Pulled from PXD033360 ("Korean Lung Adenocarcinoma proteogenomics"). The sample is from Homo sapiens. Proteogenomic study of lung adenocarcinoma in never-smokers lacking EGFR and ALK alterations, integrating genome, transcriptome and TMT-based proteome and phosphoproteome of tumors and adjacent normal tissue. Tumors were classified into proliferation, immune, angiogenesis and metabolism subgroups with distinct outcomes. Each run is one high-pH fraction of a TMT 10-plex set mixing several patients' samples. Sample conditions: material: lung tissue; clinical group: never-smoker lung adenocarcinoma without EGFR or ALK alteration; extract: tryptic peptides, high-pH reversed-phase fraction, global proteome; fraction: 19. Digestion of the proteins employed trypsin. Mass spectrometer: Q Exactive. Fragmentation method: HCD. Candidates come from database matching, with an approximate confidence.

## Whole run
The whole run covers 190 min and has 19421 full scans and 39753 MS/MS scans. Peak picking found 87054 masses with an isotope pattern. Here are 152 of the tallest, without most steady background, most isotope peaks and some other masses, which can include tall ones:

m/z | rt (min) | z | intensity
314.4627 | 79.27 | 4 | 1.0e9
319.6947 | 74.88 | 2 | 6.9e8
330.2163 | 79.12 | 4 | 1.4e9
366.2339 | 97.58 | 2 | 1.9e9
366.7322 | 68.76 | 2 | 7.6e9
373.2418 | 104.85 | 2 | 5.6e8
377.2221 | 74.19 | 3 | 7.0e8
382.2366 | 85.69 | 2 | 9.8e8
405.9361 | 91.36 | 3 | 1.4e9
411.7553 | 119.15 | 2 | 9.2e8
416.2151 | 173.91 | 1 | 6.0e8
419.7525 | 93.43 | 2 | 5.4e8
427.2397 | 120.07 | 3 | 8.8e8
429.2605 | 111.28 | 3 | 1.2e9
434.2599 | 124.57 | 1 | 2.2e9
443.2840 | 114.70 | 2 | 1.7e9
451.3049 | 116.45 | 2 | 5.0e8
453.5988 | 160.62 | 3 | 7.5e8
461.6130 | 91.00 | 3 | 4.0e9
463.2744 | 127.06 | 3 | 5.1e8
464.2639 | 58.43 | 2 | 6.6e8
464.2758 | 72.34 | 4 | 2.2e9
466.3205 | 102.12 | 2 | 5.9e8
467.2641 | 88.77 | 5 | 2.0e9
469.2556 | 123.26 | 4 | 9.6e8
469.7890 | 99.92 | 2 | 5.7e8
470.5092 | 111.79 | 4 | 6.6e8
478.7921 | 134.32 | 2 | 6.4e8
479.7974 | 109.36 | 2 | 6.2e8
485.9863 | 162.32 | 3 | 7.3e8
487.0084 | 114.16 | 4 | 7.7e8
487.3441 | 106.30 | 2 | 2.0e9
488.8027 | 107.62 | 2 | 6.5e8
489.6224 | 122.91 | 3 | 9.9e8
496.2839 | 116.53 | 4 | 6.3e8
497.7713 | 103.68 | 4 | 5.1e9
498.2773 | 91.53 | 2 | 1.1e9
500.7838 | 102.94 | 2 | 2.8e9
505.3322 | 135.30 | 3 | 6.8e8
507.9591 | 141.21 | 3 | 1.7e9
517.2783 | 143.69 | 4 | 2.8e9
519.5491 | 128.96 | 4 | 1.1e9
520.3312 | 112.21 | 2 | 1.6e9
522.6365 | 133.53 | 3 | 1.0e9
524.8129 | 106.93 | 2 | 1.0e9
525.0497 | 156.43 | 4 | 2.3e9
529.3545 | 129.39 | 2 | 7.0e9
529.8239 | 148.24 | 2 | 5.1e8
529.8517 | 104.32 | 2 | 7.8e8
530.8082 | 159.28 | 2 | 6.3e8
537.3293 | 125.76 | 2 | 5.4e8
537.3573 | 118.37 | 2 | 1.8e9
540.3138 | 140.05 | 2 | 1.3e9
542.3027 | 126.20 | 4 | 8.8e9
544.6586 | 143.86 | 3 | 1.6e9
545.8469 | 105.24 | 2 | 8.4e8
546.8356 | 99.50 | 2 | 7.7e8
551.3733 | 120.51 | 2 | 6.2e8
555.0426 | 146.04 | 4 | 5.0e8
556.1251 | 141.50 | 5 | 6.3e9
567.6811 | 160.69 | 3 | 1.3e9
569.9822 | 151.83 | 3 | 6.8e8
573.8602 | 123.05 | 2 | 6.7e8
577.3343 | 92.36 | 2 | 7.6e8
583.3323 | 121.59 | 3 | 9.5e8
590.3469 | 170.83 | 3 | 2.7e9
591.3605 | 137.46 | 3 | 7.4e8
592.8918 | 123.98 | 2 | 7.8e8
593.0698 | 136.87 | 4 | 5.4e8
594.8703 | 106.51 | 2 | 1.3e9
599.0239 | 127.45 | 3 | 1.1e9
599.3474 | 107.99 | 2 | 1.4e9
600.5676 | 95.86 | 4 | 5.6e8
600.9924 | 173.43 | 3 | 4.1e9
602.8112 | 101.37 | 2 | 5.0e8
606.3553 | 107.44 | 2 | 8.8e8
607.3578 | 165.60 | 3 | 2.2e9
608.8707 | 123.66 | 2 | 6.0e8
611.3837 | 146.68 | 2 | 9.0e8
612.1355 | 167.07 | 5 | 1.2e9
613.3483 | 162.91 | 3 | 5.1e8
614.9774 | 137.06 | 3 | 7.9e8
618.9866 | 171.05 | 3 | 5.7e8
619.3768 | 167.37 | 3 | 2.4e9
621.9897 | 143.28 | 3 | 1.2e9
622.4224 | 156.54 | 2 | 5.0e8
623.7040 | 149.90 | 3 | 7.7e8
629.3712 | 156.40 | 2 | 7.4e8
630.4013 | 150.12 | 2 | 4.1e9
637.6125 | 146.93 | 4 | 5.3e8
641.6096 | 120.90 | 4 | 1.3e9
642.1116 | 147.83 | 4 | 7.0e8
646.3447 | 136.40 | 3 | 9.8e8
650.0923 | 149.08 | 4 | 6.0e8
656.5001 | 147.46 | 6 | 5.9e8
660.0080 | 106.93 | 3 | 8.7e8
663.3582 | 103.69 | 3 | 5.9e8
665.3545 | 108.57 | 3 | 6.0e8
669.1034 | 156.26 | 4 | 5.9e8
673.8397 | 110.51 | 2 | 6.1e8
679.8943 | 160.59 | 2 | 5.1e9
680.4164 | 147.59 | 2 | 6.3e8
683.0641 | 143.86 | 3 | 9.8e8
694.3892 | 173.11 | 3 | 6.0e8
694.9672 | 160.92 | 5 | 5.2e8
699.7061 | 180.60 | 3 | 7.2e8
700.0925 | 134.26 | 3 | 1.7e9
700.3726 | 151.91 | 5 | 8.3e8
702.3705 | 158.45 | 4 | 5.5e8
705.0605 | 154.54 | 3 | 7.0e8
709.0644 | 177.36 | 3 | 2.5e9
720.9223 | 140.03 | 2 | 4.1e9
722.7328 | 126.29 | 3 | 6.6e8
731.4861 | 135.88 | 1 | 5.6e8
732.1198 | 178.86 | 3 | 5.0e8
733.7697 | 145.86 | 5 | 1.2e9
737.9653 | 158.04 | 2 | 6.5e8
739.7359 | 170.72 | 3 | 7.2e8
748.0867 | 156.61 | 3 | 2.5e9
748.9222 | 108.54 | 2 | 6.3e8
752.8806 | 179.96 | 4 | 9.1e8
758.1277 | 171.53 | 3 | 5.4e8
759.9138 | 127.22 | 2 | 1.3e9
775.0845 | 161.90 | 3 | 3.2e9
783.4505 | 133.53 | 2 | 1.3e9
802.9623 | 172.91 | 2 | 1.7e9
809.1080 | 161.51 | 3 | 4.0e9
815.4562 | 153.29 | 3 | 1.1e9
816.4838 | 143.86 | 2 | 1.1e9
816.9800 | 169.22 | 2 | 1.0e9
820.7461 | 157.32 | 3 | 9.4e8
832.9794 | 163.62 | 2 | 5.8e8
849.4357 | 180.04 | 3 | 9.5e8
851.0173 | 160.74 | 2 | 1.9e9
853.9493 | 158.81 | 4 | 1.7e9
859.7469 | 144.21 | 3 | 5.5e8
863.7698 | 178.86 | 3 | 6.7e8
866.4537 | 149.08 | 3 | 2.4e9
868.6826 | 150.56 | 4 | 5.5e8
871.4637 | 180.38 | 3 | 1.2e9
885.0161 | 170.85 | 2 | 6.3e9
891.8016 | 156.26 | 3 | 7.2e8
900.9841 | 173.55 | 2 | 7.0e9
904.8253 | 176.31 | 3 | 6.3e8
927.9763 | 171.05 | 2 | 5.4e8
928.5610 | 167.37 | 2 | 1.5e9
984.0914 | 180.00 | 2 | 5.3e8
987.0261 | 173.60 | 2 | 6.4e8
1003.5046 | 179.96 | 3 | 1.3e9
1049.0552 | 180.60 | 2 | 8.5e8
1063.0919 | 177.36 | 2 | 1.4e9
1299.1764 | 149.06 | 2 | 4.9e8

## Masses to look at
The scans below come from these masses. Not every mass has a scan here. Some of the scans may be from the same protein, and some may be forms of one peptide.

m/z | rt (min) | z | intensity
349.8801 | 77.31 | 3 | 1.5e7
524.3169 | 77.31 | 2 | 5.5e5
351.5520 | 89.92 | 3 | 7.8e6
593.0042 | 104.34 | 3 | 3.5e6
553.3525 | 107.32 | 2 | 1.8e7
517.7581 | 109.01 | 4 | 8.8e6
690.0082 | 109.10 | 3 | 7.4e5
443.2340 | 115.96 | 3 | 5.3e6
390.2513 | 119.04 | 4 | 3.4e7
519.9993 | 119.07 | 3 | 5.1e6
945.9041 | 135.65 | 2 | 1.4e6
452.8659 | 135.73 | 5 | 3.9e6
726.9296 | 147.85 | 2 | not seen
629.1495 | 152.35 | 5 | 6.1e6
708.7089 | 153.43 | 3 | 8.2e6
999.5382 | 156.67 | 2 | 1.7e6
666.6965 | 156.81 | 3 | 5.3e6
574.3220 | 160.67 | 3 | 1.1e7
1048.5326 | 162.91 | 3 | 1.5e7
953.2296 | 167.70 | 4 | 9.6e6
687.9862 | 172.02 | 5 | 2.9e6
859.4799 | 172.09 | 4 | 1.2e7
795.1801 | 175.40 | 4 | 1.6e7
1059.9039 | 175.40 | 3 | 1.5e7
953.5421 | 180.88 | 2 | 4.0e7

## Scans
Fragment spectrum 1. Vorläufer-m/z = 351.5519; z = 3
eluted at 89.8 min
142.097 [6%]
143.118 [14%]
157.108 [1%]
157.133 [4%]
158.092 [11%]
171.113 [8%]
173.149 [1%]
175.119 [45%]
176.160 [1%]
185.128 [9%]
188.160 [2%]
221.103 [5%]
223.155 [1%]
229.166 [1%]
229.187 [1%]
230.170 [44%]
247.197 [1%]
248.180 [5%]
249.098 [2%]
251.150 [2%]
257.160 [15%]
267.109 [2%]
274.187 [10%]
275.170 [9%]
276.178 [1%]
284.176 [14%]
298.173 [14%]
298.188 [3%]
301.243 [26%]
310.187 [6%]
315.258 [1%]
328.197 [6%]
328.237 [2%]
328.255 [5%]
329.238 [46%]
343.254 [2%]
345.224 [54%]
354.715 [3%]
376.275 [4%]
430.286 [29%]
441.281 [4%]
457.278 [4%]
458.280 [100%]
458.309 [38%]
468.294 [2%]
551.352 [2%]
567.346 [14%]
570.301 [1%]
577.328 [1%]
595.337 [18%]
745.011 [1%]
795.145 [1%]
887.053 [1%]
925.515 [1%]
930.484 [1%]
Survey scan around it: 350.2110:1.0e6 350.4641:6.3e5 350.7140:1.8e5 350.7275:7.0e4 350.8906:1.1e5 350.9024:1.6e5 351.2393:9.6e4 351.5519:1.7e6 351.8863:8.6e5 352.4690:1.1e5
Leading candidate: [TMT6plex]-VEHLAVR (confident)
From: E3 SUMO-protein ligase RanBP2 (RANBP2, P49792) (or a close relative)
Fragment matches:
458.280,b2
345.224,y3
329.238,b1
175.119,y1
230.170,tag ion
458.309,y4
430.286,a2
301.243,a1
595.337,b3
257.160,y2-NH3
143.118,AV-CO internal
298.173,b3++
567.346,a3
158.092,y1-NH3
274.187,y2
185.128,LA internal
171.113,AV internal
328.197,y3-NH3
441.281,y4-NH3
157.133,LA-CO internal
354.715,b4++
298.188,y5++
249.098,EH-H2O internal
267.109,EH internal
251.150,HL internal
157.108,y1-H2O
223.155,HL-CO internal
577.328,b3-H2O

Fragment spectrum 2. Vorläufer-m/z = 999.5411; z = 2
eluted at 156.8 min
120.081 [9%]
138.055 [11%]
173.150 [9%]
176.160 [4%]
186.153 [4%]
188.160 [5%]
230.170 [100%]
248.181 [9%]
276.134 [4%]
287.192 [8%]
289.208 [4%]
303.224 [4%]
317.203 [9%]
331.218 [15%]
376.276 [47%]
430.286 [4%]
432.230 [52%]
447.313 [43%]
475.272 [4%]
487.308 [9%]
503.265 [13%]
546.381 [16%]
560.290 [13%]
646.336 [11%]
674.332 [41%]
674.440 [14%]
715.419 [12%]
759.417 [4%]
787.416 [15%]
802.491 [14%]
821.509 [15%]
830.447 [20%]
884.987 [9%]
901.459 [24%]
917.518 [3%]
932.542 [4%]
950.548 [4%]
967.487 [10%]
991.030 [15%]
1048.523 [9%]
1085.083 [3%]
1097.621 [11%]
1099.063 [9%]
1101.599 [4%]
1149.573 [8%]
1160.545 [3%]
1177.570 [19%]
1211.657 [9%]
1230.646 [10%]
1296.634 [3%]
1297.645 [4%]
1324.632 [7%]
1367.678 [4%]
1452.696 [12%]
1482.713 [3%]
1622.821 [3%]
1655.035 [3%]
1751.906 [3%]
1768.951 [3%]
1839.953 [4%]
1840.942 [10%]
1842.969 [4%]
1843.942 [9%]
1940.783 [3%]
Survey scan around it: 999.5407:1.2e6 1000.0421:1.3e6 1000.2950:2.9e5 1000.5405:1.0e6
Leading candidate: [TMT6plex]-SDAGNLNFEFQVAK[TMT6plex] (confident)
From: E3 SUMO-protein ligase RanBP2 (RANBP2, P49792)
Fragment matches:
230.170,tag ion
432.230,b2
376.276,y1
447.313,y2
674.332,b5
901.459,b7
1177.570,b9
546.381,y3
991.030,p-NH3++
787.416,b6
821.509,y5
674.440,y4
503.265,b3
560.290,b4
1452.696,b11
1097.621,y7
646.336,a5
120.081,Imm-F
1048.523,b8
1211.657,y8
317.203,b1
1149.573,a9
1324.632,b10
950.548,y6
932.542,y6-H2O
475.272,a3
759.417,a6
276.134,FQ internal
430.286,y2-NH3
289.208,a1
1160.545,b9-NH3

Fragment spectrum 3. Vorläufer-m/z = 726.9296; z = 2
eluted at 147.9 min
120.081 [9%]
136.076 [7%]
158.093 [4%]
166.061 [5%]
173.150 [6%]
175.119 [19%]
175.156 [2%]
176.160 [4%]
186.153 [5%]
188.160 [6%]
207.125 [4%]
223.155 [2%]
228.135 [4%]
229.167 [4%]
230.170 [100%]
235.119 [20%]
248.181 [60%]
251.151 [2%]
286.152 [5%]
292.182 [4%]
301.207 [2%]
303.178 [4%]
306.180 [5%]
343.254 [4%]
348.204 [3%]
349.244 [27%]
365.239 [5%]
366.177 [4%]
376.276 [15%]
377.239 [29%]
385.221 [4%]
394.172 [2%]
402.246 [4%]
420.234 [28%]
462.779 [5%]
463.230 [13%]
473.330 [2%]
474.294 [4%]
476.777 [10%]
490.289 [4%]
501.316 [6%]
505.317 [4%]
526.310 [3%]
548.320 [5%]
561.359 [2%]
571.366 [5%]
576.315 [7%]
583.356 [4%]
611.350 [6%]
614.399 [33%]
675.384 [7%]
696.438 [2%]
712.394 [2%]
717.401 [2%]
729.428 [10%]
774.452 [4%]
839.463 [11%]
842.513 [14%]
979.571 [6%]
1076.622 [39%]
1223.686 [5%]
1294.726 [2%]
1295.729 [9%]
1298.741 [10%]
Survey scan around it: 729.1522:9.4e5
Leading candidate: [TMT6plex]-FPHIDLVVQR (confident)
From: Protein Niban 1 (NIBAN1, Q9BZQ8)
Fragment matches:
230.170,tag ion
1076.622,y9
614.399,y5
377.239,b1
420.234,b5++
349.244,a1
235.119,PH internal
175.119,y1
842.513,y7
463.230,PHID internal
839.463,b5
729.428,y6
476.777,b6++
120.081,Imm-F
675.384,PHIDLV internal
576.315,PHIDL internal
611.350,b3
501.316,y4
979.571,y8
286.152,y2-NH3
474.294,b2
490.289,y8++
207.125,PH-CO internal
303.178,y2
158.093,y1-NH3
228.135,VQ internal
402.246,y3
583.356,a3
385.221,y3-NH3
366.177,HID internal
526.310,b7++
348.204,PHI internal
712.394,y6-NH3
223.155,HI-CO internal
251.151,HI internal

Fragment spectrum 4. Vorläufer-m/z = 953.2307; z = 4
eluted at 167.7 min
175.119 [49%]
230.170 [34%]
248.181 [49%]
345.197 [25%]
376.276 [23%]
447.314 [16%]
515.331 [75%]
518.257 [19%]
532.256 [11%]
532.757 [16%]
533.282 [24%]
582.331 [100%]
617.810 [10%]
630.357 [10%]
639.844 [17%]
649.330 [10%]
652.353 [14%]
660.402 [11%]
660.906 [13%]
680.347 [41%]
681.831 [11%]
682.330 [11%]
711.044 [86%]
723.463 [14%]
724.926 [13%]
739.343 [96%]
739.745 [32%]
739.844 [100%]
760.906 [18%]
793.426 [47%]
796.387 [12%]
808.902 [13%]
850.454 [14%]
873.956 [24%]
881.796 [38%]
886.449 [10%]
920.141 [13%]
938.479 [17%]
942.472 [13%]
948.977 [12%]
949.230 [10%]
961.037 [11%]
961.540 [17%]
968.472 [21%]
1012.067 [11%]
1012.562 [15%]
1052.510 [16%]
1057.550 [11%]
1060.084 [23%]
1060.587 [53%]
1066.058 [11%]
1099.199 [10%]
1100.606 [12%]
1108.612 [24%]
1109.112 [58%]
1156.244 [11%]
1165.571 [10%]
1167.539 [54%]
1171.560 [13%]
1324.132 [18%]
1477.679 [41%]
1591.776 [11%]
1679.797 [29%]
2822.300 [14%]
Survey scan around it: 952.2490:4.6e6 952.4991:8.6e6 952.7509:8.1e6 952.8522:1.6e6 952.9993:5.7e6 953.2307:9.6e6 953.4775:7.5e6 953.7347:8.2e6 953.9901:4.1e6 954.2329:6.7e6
Leading candidate: [TMT6plex]-DTSFLGSDDIGNIDVREPELEDLTRYDVGAIR (confident)
From: E3 SUMO-protein ligase RanBP2 (RANBP2, P49792)
Fragment matches:
582.331,y10++
711.044,y18+++
515.331,y5
1167.539,b9
175.119,y1
793.426,b5
680.347,b4
881.796,y23+++
230.170,tag ion
1679.797,b14
345.197,b1
533.282,b3
873.956,y15++
1324.132,b22++
760.906,y13++
938.479,y16++
639.844,y11++
1052.510,b8
652.353,a4
850.454,b6
920.141,y24+++
948.977,p-NH3++++
1066.058,y18++
1057.550,y18-NH3++
630.357,y6
949.230,p-NH3++++ M+1
1099.199,b27+++

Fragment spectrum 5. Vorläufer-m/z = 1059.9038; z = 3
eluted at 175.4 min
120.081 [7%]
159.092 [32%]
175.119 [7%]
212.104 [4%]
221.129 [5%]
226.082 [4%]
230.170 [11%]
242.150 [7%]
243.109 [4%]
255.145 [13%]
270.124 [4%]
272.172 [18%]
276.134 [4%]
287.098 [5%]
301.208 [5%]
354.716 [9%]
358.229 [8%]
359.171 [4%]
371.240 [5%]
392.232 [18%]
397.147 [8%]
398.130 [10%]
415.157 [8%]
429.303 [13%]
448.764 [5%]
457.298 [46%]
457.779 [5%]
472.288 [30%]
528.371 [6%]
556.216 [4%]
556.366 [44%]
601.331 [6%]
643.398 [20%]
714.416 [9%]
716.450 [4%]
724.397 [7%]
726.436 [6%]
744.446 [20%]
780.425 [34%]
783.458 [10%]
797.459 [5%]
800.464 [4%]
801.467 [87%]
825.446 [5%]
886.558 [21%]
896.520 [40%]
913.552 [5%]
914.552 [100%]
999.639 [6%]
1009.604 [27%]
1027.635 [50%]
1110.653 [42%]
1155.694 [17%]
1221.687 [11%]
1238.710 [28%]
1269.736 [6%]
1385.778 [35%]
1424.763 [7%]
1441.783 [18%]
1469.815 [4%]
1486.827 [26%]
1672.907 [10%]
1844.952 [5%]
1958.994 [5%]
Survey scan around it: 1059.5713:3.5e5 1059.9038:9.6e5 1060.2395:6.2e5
Leading candidate: [TMT6plex]-AGVVSTGLIQNGDWTFQTLVM[Oxidation]LETVPR (probable)
From: HLA class II histocompatibility antigen, DR beta 4 chain (HLA-DRB4, P13762) (or a close relative)
Fragment matches:
914.552,b8
801.467,b7
1027.635,b9
457.298,b3
556.366,b4
1110.653,y10-CH4SO
896.520,y8-CH4SO
1385.778,y12-CH4SO
159.092,Imm-W
472.288,y4
1238.710,y11-CH4SO
1009.604,y9-CH4SO
1486.827,y13-CH4SO
886.558,a8
744.446,b6
643.398,b5
272.172,y2
1441.783,b13
1155.694,b10
429.303,a3
255.145,y2-NH3
230.170,tag ion
1672.907,y14-CH4SO
783.458,b7-H2O
714.416,y6
358.229,b2
415.157,QNGD internal
242.150,IQ internal
175.119,y1
1424.763,b13-NH3
120.081,Imm-F
601.331,y5
528.371,a4
726.436,b6-H2O
1269.736,b11
999.639,a9
371.240,y3
287.098,NGD internal
301.208,b1
1958.994,y17-CH4SO
1844.952,y16-CH4SO
276.134,FQ internal
716.450,a6
243.109,QN internal

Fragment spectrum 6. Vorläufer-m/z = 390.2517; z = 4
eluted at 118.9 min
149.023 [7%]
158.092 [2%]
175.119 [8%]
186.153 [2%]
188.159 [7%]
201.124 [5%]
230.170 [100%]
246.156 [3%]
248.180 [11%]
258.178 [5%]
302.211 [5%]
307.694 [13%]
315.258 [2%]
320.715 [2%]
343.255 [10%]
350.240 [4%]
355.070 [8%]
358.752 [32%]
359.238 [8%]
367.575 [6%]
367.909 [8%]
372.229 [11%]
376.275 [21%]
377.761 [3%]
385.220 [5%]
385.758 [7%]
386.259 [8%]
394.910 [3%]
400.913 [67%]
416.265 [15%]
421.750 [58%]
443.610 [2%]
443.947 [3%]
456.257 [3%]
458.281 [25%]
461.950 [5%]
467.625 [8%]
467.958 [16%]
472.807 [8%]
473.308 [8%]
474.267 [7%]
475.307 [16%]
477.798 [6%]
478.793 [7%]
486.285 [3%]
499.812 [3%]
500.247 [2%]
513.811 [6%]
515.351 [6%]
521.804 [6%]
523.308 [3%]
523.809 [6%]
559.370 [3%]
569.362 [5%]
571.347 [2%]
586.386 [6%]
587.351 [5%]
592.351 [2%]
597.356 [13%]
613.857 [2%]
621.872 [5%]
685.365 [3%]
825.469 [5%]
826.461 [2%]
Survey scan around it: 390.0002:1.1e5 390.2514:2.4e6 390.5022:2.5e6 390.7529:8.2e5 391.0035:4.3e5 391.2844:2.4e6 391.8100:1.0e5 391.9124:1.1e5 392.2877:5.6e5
Leading candidate: [TMT6plex]-LDRLDLARK[TMT6plex] (confident)
From: Coatomer subunit epsilon (COPE, O14579)
Fragment matches:
230.170,tag ion
421.750,b5++
358.752,y4++
458.281,b2
376.275,y1
416.265,y5++
597.356,b3-NH3
307.694,b3++
343.255,b1
473.308,y6++ M+1
367.909,y7+++ M+1
472.807,y6++
586.386,a3
515.351,y2-NH3
367.575,y7+++
513.811,b7++
258.178,y2-NH3++
825.469,b5-NH3
302.211,y3++
385.220,DRL internal
350.240,y4-NH3++
394.910,b8+++
456.257,DLAR internal
315.258,a1
500.247,DRLD internal

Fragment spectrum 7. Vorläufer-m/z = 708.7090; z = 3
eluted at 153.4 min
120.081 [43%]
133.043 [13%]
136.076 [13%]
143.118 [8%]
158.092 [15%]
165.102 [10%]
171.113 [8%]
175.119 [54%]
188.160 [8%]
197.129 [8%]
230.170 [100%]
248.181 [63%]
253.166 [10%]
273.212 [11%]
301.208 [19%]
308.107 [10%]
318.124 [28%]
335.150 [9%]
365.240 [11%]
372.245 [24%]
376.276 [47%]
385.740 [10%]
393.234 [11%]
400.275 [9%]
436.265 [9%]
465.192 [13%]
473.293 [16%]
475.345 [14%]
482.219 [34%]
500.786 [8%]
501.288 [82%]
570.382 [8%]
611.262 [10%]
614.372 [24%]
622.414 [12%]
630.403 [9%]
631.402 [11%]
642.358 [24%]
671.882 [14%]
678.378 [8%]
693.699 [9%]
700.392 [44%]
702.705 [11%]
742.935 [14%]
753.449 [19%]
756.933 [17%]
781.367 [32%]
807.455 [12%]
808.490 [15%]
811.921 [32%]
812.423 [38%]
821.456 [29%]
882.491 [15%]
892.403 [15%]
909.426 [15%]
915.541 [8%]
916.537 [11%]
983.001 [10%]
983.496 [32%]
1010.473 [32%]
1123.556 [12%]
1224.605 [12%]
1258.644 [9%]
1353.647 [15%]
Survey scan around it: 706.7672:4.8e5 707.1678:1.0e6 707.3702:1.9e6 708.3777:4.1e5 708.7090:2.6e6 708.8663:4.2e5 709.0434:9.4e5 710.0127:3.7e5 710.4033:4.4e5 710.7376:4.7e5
Leading candidate: [TMT6plex]-AAEIRETLTQGLEFC[Carbamidomethyl]R at M+1 (confident)
From: Lanosterol synthase (LSS, P48449)
Fragment matches:
230.170,tag ion
501.288,b3
175.119,y1
700.392,b11++
120.081,Imm-F
812.423,y13++ M+1
482.219,y3
811.921,y13++
1010.473,y8
781.367,y6
821.456,b13++
318.124,y2-NH3
614.372,b4
372.245,b2
753.449,b5-NH3
301.208,b1
756.933,b12++
473.293,a3
882.491,b6-NH3
1353.647,y11
909.426,y7
158.092,y1-NH3
892.403,y7-NH3
671.882,b10++
133.043,Imm-C(cam)
465.192,y3-NH3
1123.556,y9
1224.605,y10
273.212,a1
702.705,p-NH3+++
308.107,FC[Carbamidomethyl] internal
611.262,y4
385.740,b5++
335.150,y2
143.118,GL-CO internal
171.113,GL internal
500.786,b7++

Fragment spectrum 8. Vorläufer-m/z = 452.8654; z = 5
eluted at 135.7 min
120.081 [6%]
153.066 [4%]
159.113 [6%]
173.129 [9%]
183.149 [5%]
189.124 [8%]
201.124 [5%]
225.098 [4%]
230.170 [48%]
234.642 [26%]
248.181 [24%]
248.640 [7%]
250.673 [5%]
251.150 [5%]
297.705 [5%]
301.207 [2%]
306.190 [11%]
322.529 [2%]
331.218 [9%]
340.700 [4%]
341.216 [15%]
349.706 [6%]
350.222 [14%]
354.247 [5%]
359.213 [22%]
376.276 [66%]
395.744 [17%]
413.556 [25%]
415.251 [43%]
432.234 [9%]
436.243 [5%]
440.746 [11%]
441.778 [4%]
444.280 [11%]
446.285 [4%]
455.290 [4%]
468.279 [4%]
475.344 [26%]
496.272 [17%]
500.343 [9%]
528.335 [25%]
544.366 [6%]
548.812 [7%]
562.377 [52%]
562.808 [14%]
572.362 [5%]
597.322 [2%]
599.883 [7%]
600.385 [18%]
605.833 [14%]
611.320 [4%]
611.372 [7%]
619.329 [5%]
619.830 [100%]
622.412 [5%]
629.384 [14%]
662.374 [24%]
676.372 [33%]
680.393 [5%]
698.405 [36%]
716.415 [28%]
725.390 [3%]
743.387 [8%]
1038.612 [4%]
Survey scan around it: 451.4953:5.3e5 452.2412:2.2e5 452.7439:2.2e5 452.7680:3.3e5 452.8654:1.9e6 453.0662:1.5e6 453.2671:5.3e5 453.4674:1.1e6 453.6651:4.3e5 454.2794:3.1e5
Leading candidate: [TMT6plex]-EHLDRLMNLPLHSVK[TMT6plex] (confident)
From: Protein Niban 1 (NIBAN1, Q9BZQ8)
Fragment matches:
619.830,b8++
376.276,y1
562.377,y3
230.170,tag ion
676.372,b9++
475.344,y2
413.556,b8+++
359.213,b1
496.272,b2
341.216,y4-H2O++
562.808,b7++
350.222,y4++
440.746,b5++
331.218,a1
432.234,b5-NH3++
248.640,b2++
544.366,y3-H2O
251.150,HL internal
455.290,y6++
225.098,HS internal
611.320,b8-NH3++
468.279,a2
446.285,y6-H2O++

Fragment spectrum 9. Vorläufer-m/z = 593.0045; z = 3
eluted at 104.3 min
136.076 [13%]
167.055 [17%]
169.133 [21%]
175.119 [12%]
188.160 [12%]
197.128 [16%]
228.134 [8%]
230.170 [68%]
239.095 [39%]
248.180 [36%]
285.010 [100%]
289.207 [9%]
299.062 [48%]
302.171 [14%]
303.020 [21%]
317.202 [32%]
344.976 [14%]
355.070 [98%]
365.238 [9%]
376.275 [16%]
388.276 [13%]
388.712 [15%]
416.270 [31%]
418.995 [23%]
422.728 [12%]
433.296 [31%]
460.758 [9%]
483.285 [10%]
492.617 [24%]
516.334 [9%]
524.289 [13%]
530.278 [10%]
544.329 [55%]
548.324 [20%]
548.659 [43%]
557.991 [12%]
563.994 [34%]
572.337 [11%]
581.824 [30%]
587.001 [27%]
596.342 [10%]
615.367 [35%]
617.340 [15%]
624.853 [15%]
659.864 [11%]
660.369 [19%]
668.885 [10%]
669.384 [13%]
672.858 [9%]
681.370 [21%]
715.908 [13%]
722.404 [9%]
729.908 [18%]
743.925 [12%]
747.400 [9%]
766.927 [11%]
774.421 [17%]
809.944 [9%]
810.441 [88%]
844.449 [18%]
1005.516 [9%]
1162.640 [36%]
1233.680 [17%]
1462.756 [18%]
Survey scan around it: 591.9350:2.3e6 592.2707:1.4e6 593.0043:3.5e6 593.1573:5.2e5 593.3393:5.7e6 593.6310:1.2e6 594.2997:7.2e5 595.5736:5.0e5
Leading candidate: no peptide assigned

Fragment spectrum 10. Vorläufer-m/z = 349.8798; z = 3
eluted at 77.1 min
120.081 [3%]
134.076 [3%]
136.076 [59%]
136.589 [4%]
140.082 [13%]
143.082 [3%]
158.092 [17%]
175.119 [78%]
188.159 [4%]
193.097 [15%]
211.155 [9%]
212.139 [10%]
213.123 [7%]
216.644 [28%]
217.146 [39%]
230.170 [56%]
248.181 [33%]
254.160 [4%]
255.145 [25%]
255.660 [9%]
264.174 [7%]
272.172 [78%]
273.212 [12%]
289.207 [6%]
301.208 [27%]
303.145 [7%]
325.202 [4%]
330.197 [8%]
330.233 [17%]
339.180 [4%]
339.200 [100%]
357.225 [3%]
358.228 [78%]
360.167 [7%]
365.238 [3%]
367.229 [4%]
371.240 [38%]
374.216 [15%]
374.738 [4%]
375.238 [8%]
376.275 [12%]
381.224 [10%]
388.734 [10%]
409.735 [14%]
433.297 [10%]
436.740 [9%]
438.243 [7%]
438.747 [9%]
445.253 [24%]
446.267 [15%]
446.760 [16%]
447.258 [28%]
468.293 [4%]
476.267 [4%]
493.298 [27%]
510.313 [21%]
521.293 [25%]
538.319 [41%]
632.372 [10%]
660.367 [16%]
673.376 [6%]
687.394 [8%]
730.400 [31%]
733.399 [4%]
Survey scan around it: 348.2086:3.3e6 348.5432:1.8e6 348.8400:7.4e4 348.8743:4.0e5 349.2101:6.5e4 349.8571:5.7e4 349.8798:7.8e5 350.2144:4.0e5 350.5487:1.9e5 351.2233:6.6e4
Leading candidate: [TMT6plex]-AGYRVPR (confident)
From: Claudin-7 (CLDN7, O95471)
Fragment matches:
339.200,b4++
272.172,y2
175.119,y1
358.228,b2
136.076,Imm-Y
230.170,tag ion
371.240,y3
730.400,y6-NH3
493.298,a3
301.208,b1
521.293,b3
255.145,y2-NH3
510.313,y4-NH3
158.092,y1-NH3
330.233,a2
660.367,b4-NH3
374.216,y6++
273.212,a1
388.734,b5++
255.660,y4-NH3++
330.197,b4-H2O++
264.174,y4++
673.376,y5-NH3
254.160,y2-H2O
136.589,y2++

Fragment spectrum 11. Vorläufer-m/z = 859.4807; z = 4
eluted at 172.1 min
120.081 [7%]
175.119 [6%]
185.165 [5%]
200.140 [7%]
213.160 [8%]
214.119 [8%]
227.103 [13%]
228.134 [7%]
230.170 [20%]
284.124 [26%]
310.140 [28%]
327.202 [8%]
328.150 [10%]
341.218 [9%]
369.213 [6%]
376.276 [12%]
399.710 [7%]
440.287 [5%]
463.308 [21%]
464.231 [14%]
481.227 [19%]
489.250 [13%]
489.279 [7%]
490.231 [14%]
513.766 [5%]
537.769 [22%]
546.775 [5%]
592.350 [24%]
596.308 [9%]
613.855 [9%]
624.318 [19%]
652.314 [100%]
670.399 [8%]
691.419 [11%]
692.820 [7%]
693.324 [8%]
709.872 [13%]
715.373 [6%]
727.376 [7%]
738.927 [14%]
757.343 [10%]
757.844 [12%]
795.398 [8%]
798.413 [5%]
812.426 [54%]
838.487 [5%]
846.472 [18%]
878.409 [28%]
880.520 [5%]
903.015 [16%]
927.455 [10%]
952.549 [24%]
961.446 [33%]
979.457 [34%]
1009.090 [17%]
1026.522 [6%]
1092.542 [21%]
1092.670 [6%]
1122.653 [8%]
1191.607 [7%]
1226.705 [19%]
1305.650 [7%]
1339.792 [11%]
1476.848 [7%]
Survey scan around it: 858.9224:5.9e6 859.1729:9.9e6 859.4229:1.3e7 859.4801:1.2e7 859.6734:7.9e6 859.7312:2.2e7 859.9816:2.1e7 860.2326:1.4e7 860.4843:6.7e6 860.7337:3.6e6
Leading candidate: [TMT6plex]-DSGYPETLVNLIVLSQHLGK[TMT6plex]PPEVTNR (confident)
From: Coatomer subunit epsilon (COPE, O14579)
Fragment matches:
652.314,b4
812.426,y7
979.457,b7
961.446,b7-H2O
310.140,PET-H2O internal
878.409,b6
952.549,y15++
1092.542,b8
230.170,tag ion
1226.705,y9
624.318,a4
846.472,y13++
1009.090,y16++
903.015,y14++
738.927,y11++
489.250,b3
227.103,PE internal
1339.792,y10
328.150,PET internal
613.855,y9++
341.218,NLI internal
214.119,VN internal
327.202,LVN internal
670.399,y10++
213.160,LV internal
1122.653,y18++
795.398,y7-NH3
228.134,NL internal
1305.650,b10
489.279,y4
1476.848,y11
1191.607,b9
200.140,NL-CO internal
715.373,y6
175.119,y1
440.287,LVNL internal
185.165,LV-CO internal

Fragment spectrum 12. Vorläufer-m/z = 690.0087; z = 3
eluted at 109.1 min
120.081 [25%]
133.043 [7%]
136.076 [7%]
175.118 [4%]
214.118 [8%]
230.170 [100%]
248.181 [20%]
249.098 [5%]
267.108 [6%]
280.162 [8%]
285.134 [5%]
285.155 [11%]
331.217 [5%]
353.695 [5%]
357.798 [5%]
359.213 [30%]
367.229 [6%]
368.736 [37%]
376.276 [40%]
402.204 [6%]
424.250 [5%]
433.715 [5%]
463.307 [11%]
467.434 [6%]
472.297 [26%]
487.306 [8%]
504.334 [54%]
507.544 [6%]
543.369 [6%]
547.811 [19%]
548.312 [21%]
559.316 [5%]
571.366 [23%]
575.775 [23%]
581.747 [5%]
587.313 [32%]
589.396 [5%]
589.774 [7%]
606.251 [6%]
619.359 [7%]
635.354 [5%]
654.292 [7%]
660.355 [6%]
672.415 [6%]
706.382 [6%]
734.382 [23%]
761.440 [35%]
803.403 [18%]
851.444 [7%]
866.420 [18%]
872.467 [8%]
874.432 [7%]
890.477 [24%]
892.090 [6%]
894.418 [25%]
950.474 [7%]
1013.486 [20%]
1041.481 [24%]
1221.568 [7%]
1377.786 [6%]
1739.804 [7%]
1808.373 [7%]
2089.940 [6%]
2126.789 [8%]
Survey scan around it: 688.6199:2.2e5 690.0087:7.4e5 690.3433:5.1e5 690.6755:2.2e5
Leading candidate: [TMT6plex]-HGYFC[Carbamidomethyl]FHEAADQK[TMT6plex] (confident)
From: Protein Niban 1 (NIBAN1, Q9BZQ8)
Fragment matches:
230.170,tag ion
504.334,y2
376.276,y1
761.440,y5
587.313,b3
894.418,b5
120.081,Imm-F
890.477,y6
1041.481,b6
734.382,b4
1013.486,a6
866.420,a5
285.155,b3-H2O++
487.306,y2-NH3
872.467,y6-H2O
589.774,b7++
133.043,Imm-C(cam)
654.292,b8++
619.359,y3
136.076,Imm-Y
706.382,a4
367.229,b1
559.316,a3
424.250,b2

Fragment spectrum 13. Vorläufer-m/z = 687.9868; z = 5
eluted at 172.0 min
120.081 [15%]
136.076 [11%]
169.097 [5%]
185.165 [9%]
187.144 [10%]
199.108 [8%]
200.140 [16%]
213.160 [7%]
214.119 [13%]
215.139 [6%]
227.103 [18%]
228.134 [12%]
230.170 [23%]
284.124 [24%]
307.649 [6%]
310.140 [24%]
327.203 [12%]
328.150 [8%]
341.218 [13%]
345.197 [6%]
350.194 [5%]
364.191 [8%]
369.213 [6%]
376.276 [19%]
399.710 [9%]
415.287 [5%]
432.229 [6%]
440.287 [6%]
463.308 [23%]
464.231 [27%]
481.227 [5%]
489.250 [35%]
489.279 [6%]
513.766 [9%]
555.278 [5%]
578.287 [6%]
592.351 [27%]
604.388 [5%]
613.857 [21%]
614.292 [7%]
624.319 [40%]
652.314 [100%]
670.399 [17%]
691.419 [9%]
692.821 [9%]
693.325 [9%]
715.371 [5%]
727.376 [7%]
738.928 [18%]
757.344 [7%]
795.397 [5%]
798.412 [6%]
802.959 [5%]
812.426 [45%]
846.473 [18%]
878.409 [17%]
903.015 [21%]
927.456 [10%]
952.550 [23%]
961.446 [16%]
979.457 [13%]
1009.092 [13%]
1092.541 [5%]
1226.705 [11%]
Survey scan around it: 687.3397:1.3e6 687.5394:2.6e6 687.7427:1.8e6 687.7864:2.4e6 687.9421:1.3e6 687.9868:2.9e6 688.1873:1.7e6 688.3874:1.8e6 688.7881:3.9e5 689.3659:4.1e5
Leading candidate: [TMT6plex]-DSGYPETLVNLIVLSQHLGK[TMT6plex]PPEVTNR at M+1 (probable)
From: Coatomer subunit epsilon (COPE, O14579)
Fragment matches:
652.314,b4
812.426,y7
624.319,a4
489.250,b3
310.140,PET-H2O internal
952.550,y15++
230.170,tag ion
613.857,y9++
903.015,y14++
846.473,y13++
738.928,y11++
227.103,PE internal
670.399,y10++
878.409,b6
961.446,b7-H2O
200.140,NL-CO internal
214.119,VN internal
979.457,b7
341.218,NLI internal
1009.092,y16++
228.134,NL internal
327.203,LVN internal
1226.705,y9
136.076,Imm-Y
187.144,TL-CO internal
185.165,LV-CO internal
328.150,PET internal
199.108,PE-CO internal
213.160,LV internal
440.287,LVNL internal
345.197,b1
432.229,b2
215.139,TL internal
489.279,y4
715.371,y6
415.287,GK[TMT6plex] internal
1092.541,b8
795.397,y7-NH3
802.959,y12++

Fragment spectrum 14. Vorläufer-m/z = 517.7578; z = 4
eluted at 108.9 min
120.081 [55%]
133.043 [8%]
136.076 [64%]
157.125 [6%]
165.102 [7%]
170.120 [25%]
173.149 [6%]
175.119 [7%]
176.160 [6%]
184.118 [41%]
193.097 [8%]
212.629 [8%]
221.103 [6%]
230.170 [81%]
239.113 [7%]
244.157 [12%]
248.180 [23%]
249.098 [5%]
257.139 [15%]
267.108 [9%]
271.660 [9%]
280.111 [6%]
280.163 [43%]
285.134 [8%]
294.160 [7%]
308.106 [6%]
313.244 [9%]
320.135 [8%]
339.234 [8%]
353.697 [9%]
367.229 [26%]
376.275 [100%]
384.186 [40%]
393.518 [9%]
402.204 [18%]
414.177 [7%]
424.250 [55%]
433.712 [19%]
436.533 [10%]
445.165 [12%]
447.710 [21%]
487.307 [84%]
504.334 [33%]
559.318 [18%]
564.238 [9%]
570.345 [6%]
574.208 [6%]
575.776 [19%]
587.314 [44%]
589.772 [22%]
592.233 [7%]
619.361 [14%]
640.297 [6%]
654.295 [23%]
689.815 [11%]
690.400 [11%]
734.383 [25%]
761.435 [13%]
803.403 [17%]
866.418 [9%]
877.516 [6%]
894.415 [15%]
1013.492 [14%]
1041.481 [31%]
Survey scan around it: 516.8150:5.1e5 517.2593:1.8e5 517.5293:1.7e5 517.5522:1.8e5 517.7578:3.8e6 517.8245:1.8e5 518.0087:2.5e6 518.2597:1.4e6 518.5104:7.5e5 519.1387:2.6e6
The same neutral mass as scan 12, at another charge and at about the same time. Shared peaks include that scan's b5, b6, b7++, b8++, y1, y2, y3 and y5.
Leading candidate: [TMT6plex]-HGYFC[Carbamidomethyl]FHEAADQK[TMT6plex] (confident)
From: Protein Niban 1 (NIBAN1, Q9BZQ8)
Fragment matches:
376.275,y1
487.307,y2-NH3
230.170,tag ion
136.076,Imm-Y
424.250,b2
120.081,Imm-F
587.314,b3
184.118,b1++
504.334,y2
1041.481,b6
367.229,b1
734.383,b4
654.295,b8++
589.772,b7++
447.710,b5++
559.318,a3
894.415,b5
257.139,FH-CO internal
1013.492,a6
619.361,y3
761.435,y5
244.157,y2-NH3++
445.165,C[Carbamidomethyl]FH internal
690.400,y4
689.815,b9++
436.533,b8+++
267.108,HE internal
866.418,a5
393.518,b7+++
285.134,FH internal
212.629,b2++
133.043,Imm-C(cam)
339.234,a1
294.160,b3++
592.233,FC[Carbamidomethyl]FH internal
414.177,FHE internal
239.113,HE-CO internal
308.106,FC[Carbamidomethyl] internal
574.208,C[Carbamidomethyl]FHE internal
280.111,FC[Carbamidomethyl]-CO internal
249.098,HE-H2O internal

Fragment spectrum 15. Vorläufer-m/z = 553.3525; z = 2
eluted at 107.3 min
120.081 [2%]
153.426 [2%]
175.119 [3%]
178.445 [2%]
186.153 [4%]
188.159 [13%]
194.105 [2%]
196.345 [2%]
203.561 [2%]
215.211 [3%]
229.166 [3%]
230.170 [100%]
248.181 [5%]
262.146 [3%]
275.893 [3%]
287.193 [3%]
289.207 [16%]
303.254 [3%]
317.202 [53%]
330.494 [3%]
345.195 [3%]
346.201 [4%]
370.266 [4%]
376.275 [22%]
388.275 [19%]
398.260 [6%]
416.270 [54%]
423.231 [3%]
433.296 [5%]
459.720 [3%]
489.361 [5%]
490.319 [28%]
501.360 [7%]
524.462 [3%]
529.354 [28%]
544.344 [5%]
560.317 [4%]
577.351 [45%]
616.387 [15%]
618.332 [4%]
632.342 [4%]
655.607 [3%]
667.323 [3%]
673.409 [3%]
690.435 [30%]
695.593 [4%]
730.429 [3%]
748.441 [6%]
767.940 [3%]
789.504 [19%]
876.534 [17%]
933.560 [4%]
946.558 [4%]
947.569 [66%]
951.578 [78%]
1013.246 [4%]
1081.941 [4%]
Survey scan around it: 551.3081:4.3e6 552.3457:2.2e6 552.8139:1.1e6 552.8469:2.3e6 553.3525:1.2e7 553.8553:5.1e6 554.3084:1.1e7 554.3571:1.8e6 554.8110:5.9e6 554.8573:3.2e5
Leading candidate: [TMT6plex]-SVLSGGK[TMT6plex] (confident)
From: Actin-related protein 2/3 complex subunit 1B (ARPC1B, O15143)
Fragment matches:
230.170,tag ion
416.270,b2
317.202,b1
577.351,y4
690.435,y5
529.354,b3
490.319,y3
376.275,y1
388.275,a2
789.504,y6
289.207,a1
616.387,b4
501.360,a3
398.260,b2-H2O
544.344,p-H2O++
433.296,y2
730.429,b6
673.409,b5

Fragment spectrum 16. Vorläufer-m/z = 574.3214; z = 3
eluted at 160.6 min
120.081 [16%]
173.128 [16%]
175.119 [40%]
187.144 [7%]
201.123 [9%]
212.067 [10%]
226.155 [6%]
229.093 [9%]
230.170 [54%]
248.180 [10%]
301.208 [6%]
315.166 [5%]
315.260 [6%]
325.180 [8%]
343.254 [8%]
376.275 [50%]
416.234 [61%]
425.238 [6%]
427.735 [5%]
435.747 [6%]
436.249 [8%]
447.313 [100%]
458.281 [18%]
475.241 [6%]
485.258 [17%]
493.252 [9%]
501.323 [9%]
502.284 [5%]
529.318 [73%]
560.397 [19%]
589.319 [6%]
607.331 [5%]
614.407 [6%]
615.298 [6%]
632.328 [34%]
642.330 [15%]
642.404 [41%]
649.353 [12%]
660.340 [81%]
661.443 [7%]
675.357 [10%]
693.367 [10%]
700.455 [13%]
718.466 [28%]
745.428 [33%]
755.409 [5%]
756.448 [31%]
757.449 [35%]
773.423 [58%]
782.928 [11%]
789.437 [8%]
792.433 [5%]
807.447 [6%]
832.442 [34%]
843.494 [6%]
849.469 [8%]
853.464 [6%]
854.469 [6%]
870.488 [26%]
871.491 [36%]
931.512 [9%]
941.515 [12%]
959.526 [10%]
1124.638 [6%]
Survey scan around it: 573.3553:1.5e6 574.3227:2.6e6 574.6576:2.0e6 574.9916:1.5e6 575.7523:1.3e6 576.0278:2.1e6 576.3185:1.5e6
Leading candidate: [TMT6plex]-LDDSLVSIFGNRR (confident)
From: Peroxiredoxin-5, mitochondrial (PRDX5, P30044)
Fragment matches:
660.340,b4
416.234,y7-H2O++
773.423,b5
230.170,tag ion
175.119,y1
632.328,y5-NH3
832.442,y7-NH3
745.428,a5
458.281,b2
485.258,y4-NH3
120.081,Imm-F
642.330,b4-H2O
941.515,b7-H2O
649.353,y5
959.526,b7
931.512,y8-NH3
325.180,y5++
849.469,y7
343.254,b1
425.238,y7++
475.241,FGNR internal
315.260,a1
755.409,b5-H2O
502.284,y4

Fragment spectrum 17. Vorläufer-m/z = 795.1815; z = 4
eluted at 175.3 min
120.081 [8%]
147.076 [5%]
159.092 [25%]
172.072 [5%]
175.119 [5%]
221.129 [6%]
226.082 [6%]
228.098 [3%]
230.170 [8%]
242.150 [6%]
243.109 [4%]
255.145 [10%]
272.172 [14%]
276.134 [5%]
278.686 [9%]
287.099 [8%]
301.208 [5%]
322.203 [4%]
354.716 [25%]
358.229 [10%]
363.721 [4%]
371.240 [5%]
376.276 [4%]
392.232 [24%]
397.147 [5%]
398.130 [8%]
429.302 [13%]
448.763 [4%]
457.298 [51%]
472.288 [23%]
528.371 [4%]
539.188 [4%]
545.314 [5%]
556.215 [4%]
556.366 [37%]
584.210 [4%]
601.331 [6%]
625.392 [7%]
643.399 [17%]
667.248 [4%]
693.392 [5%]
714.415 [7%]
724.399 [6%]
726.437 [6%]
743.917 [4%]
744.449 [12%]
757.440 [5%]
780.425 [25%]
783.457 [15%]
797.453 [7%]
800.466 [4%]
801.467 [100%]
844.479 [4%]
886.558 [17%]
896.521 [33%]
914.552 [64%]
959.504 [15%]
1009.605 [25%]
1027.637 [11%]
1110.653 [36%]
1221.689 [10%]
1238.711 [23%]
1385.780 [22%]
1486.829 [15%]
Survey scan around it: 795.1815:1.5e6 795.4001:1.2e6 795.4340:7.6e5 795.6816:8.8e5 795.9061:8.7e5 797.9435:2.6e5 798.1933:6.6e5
Same neutral mass as scan 5, at another charge and at about the same time. The peaks in common include that scan's b8, b9, y1, y2, y3, y4, y5 and y6.
Leading candidate: [TMT6plex]-AGVVSTGLIQNGDWTFQTLVM[Oxidation]LETVPR (probable)
From: HLA class II histocompatibility antigen, DR beta 4 chain (HLA-DRB4, P13762) (or a close relative)
Fragment matches:
801.467,b7
914.552,b8
457.298,b3
556.366,b4
1110.653,y10-CH4SO
896.521,y8-CH4SO
159.092,Imm-W
1009.605,y9-CH4SO
472.288,y4
1238.711,y11-CH4SO
1385.780,y12-CH4SO
886.558,a8
643.399,b5
1486.829,y13-CH4SO
783.457,b7-H2O
272.172,y2
429.302,a3
744.449,b6
1027.637,b9
255.145,y2-NH3
358.229,b2
230.170,tag ion
120.081,Imm-F
287.099,NGD internal
714.415,y6
625.392,b5-H2O
797.453,y7-CH4SO
601.331,y5
242.150,IQ internal
726.437,b6-H2O
276.134,FQ internal
172.072,NG internal
175.119,y1
301.208,b1
371.240,y3
243.109,QN internal
528.371,a4

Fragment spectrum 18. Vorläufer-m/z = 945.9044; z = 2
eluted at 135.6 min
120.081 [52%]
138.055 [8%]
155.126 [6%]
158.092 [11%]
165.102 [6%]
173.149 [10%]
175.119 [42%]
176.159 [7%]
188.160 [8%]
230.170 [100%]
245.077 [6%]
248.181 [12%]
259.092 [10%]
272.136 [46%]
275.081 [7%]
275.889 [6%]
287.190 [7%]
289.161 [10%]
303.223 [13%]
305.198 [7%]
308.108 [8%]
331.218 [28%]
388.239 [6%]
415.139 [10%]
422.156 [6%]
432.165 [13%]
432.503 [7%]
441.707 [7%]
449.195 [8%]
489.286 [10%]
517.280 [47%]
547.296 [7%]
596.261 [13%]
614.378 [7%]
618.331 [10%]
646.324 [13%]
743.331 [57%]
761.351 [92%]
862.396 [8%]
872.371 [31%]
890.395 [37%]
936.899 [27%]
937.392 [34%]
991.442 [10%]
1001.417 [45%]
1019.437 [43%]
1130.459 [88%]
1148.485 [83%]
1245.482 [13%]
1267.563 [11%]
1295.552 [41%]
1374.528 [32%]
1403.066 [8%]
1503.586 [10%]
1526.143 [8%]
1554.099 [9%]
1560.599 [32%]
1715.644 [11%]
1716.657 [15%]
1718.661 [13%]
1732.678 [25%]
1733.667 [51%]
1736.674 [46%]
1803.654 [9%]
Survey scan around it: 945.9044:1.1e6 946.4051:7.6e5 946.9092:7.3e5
Leading candidate: [TMT6plex]-TGEEDEEEFFC[Carbamidomethyl]NR (confident)
From: E3 SUMO-protein ligase RanBP2 (RANBP2, P49792)
Fragment matches:
230.170,tag ion
761.351,b5
1130.459,y8
1148.485,b8
743.331,y5
120.081,Imm-F
517.280,b3
272.136,y2-NH3
1001.417,y7
1019.437,b7
175.119,y1
1295.552,b9
890.395,b6
937.392,p-NH3++
1374.528,y10
1560.599,y12
872.371,y6
331.218,b1
936.899,p-H2O++
1245.482,y9
646.324,b4
303.223,a1
596.261,y4
432.165,y3-NH3
158.092,y1-NH3
618.331,a4
991.442,a7
489.286,a3
259.092,EE internal
1503.586,y11
289.161,y2
308.108,FC[Carbamidomethyl] internal
862.396,a6
449.195,y3
275.081,C[Carbamidomethyl]N internal
388.239,b2
245.077,ED internal

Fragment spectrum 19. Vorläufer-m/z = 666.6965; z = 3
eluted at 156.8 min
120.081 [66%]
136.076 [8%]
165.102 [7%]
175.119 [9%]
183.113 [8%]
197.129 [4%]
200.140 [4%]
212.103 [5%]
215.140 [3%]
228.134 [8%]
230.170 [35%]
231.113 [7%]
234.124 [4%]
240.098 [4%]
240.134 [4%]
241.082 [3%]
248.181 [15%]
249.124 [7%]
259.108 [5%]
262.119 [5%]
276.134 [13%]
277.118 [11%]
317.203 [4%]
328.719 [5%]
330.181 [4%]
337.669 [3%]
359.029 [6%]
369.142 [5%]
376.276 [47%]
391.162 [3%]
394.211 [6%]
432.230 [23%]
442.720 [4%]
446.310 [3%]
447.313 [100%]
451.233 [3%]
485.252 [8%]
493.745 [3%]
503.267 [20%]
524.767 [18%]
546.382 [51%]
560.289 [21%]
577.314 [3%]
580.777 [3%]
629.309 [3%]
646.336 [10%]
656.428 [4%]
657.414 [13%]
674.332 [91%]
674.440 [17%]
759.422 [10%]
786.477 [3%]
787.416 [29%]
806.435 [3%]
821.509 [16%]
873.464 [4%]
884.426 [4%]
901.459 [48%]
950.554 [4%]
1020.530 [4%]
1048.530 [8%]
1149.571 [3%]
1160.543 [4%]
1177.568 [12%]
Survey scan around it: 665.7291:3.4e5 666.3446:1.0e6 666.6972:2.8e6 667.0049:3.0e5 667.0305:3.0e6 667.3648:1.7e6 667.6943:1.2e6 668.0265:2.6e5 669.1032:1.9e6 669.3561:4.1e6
The same neutral mass as scan 2, in a different charge state and at about the same time. Shared peaks include that scan's b8, b9, y1, y2, y3, y4, y5 and y6.
Leading candidate: [TMT6plex]-SDAGNLNFEFQVAK[TMT6plex] (confident)
From: E3 SUMO-protein ligase RanBP2 (RANBP2, P49792)
Fragment matches:
447.313,y2
674.332,b5
120.081,Imm-F
546.382,y3
901.459,b7
376.276,y1
230.170,tag ion
787.416,b6
432.230,b2
560.289,b4
503.267,b3
674.440,y4
821.509,y5
276.134,FQ internal
657.414,y4-NH3
1177.568,b9
277.118,FE internal
646.336,a5
759.422,a6
1048.530,b8
228.134,NL internal
485.252,b3-H2O
249.124,FE-CO internal
259.108,FE-H2O internal
262.119,NF internal
1160.543,b9-NH3
234.124,NF-CO internal
1020.530,a8
884.426,b7-NH3
873.464,a7
317.203,b1
656.428,y4-H2O
200.140,NL-CO internal
950.554,y6
1149.571,a9
391.162,NFE internal

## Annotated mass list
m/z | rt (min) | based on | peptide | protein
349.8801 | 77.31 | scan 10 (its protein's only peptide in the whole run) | [TMT6plex]-AGYRVPR | CLDN7 (rests on one peptide)
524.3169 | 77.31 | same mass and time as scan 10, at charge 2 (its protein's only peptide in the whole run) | [TMT6plex]-AGYRVPR | CLDN7 (rests on one peptide)
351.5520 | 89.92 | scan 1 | [TMT6plex]-VEHLAVR | RANBP2 (or a close relative)
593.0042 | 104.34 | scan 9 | no label | -
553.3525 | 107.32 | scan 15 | [TMT6plex]-SVLSGGK[TMT6plex] | ARPC1B
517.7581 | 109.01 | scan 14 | [TMT6plex]-HGYFC[Carbamidomethyl]FHEAADQK[TMT6plex] | NIBAN1
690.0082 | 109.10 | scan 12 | [TMT6plex]-HGYFC[Carbamidomethyl]FHEAADQK[TMT6plex] | NIBAN1
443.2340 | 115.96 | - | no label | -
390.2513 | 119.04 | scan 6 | [TMT6plex]-LDRLDLARK[TMT6plex] | COPE
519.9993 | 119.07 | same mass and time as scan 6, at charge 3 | [TMT6plex]-LDRLDLARK[TMT6plex] | COPE
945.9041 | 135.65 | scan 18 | [TMT6plex]-TGEEDEEEFFC[Carbamidomethyl]NR | RANBP2
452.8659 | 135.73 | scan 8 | [TMT6plex]-EHLDRLMNLPLHSVK[TMT6plex] | NIBAN1
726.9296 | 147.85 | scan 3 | [TMT6plex]-FPHIDLVVQR | NIBAN1
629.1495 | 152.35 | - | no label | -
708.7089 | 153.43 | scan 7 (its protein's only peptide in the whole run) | [TMT6plex]-AAEIRETLTQGLEFC[Carbamidomethyl]R at M+1 | LSS (rests on one peptide)
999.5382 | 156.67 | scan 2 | [TMT6plex]-SDAGNLNFEFQVAK[TMT6plex] | RANBP2
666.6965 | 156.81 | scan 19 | [TMT6plex]-SDAGNLNFEFQVAK[TMT6plex] | RANBP2
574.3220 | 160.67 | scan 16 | [TMT6plex]-LDDSLVSIFGNRR | PRDX5
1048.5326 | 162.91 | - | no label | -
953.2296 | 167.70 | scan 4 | [TMT6plex]-DTSFLGSDDIGNIDVREPELEDLTRYDVGAIR | RANBP2
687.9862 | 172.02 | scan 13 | [TMT6plex]-DSGYPETLVNLIVLSQHLGK[TMT6plex]PPEVTNR at M+1 | COPE
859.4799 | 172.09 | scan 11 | [TMT6plex]-DSGYPETLVNLIVLSQHLGK[TMT6plex]PPEVTNR | COPE
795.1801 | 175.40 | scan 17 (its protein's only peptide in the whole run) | [TMT6plex]-AGVVSTGLIQNGDWTFQTLVM[Oxidation]LETVPR | HLA-DRB4 (or a close relative) (rests on one peptide)
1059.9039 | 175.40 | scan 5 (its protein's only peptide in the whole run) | [TMT6plex]-AGVVSTGLIQNGDWTFQTLVM[Oxidation]LETVPR | HLA-DRB4 (or a close relative) (rests on one peptide)
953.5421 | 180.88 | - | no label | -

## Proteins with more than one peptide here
- Scans 1, 2, 4, 18 and 19: 4 peptides of E3 SUMO-protein ligase RanBP2 (RANBP2, P49792). These scans cover residues 397-428, 1186-1198, 1337-1350 and 2416-2422 of its 3224 residues. 1 of the peptides could also come from a close relative.
- Scans 3, 8, 12 and 14: 3 peptides of Protein Niban 1 (NIBAN1, Q9BZQ8). These scans cover residues 173-185, 391-405 and 429-438 of its 928 residues.
- Scans 6, 11 and 13: 2 peptides of Coatomer subunit epsilon (COPE, O14579). These scans cover residues 159-167 and 246-272 of its 308 residues.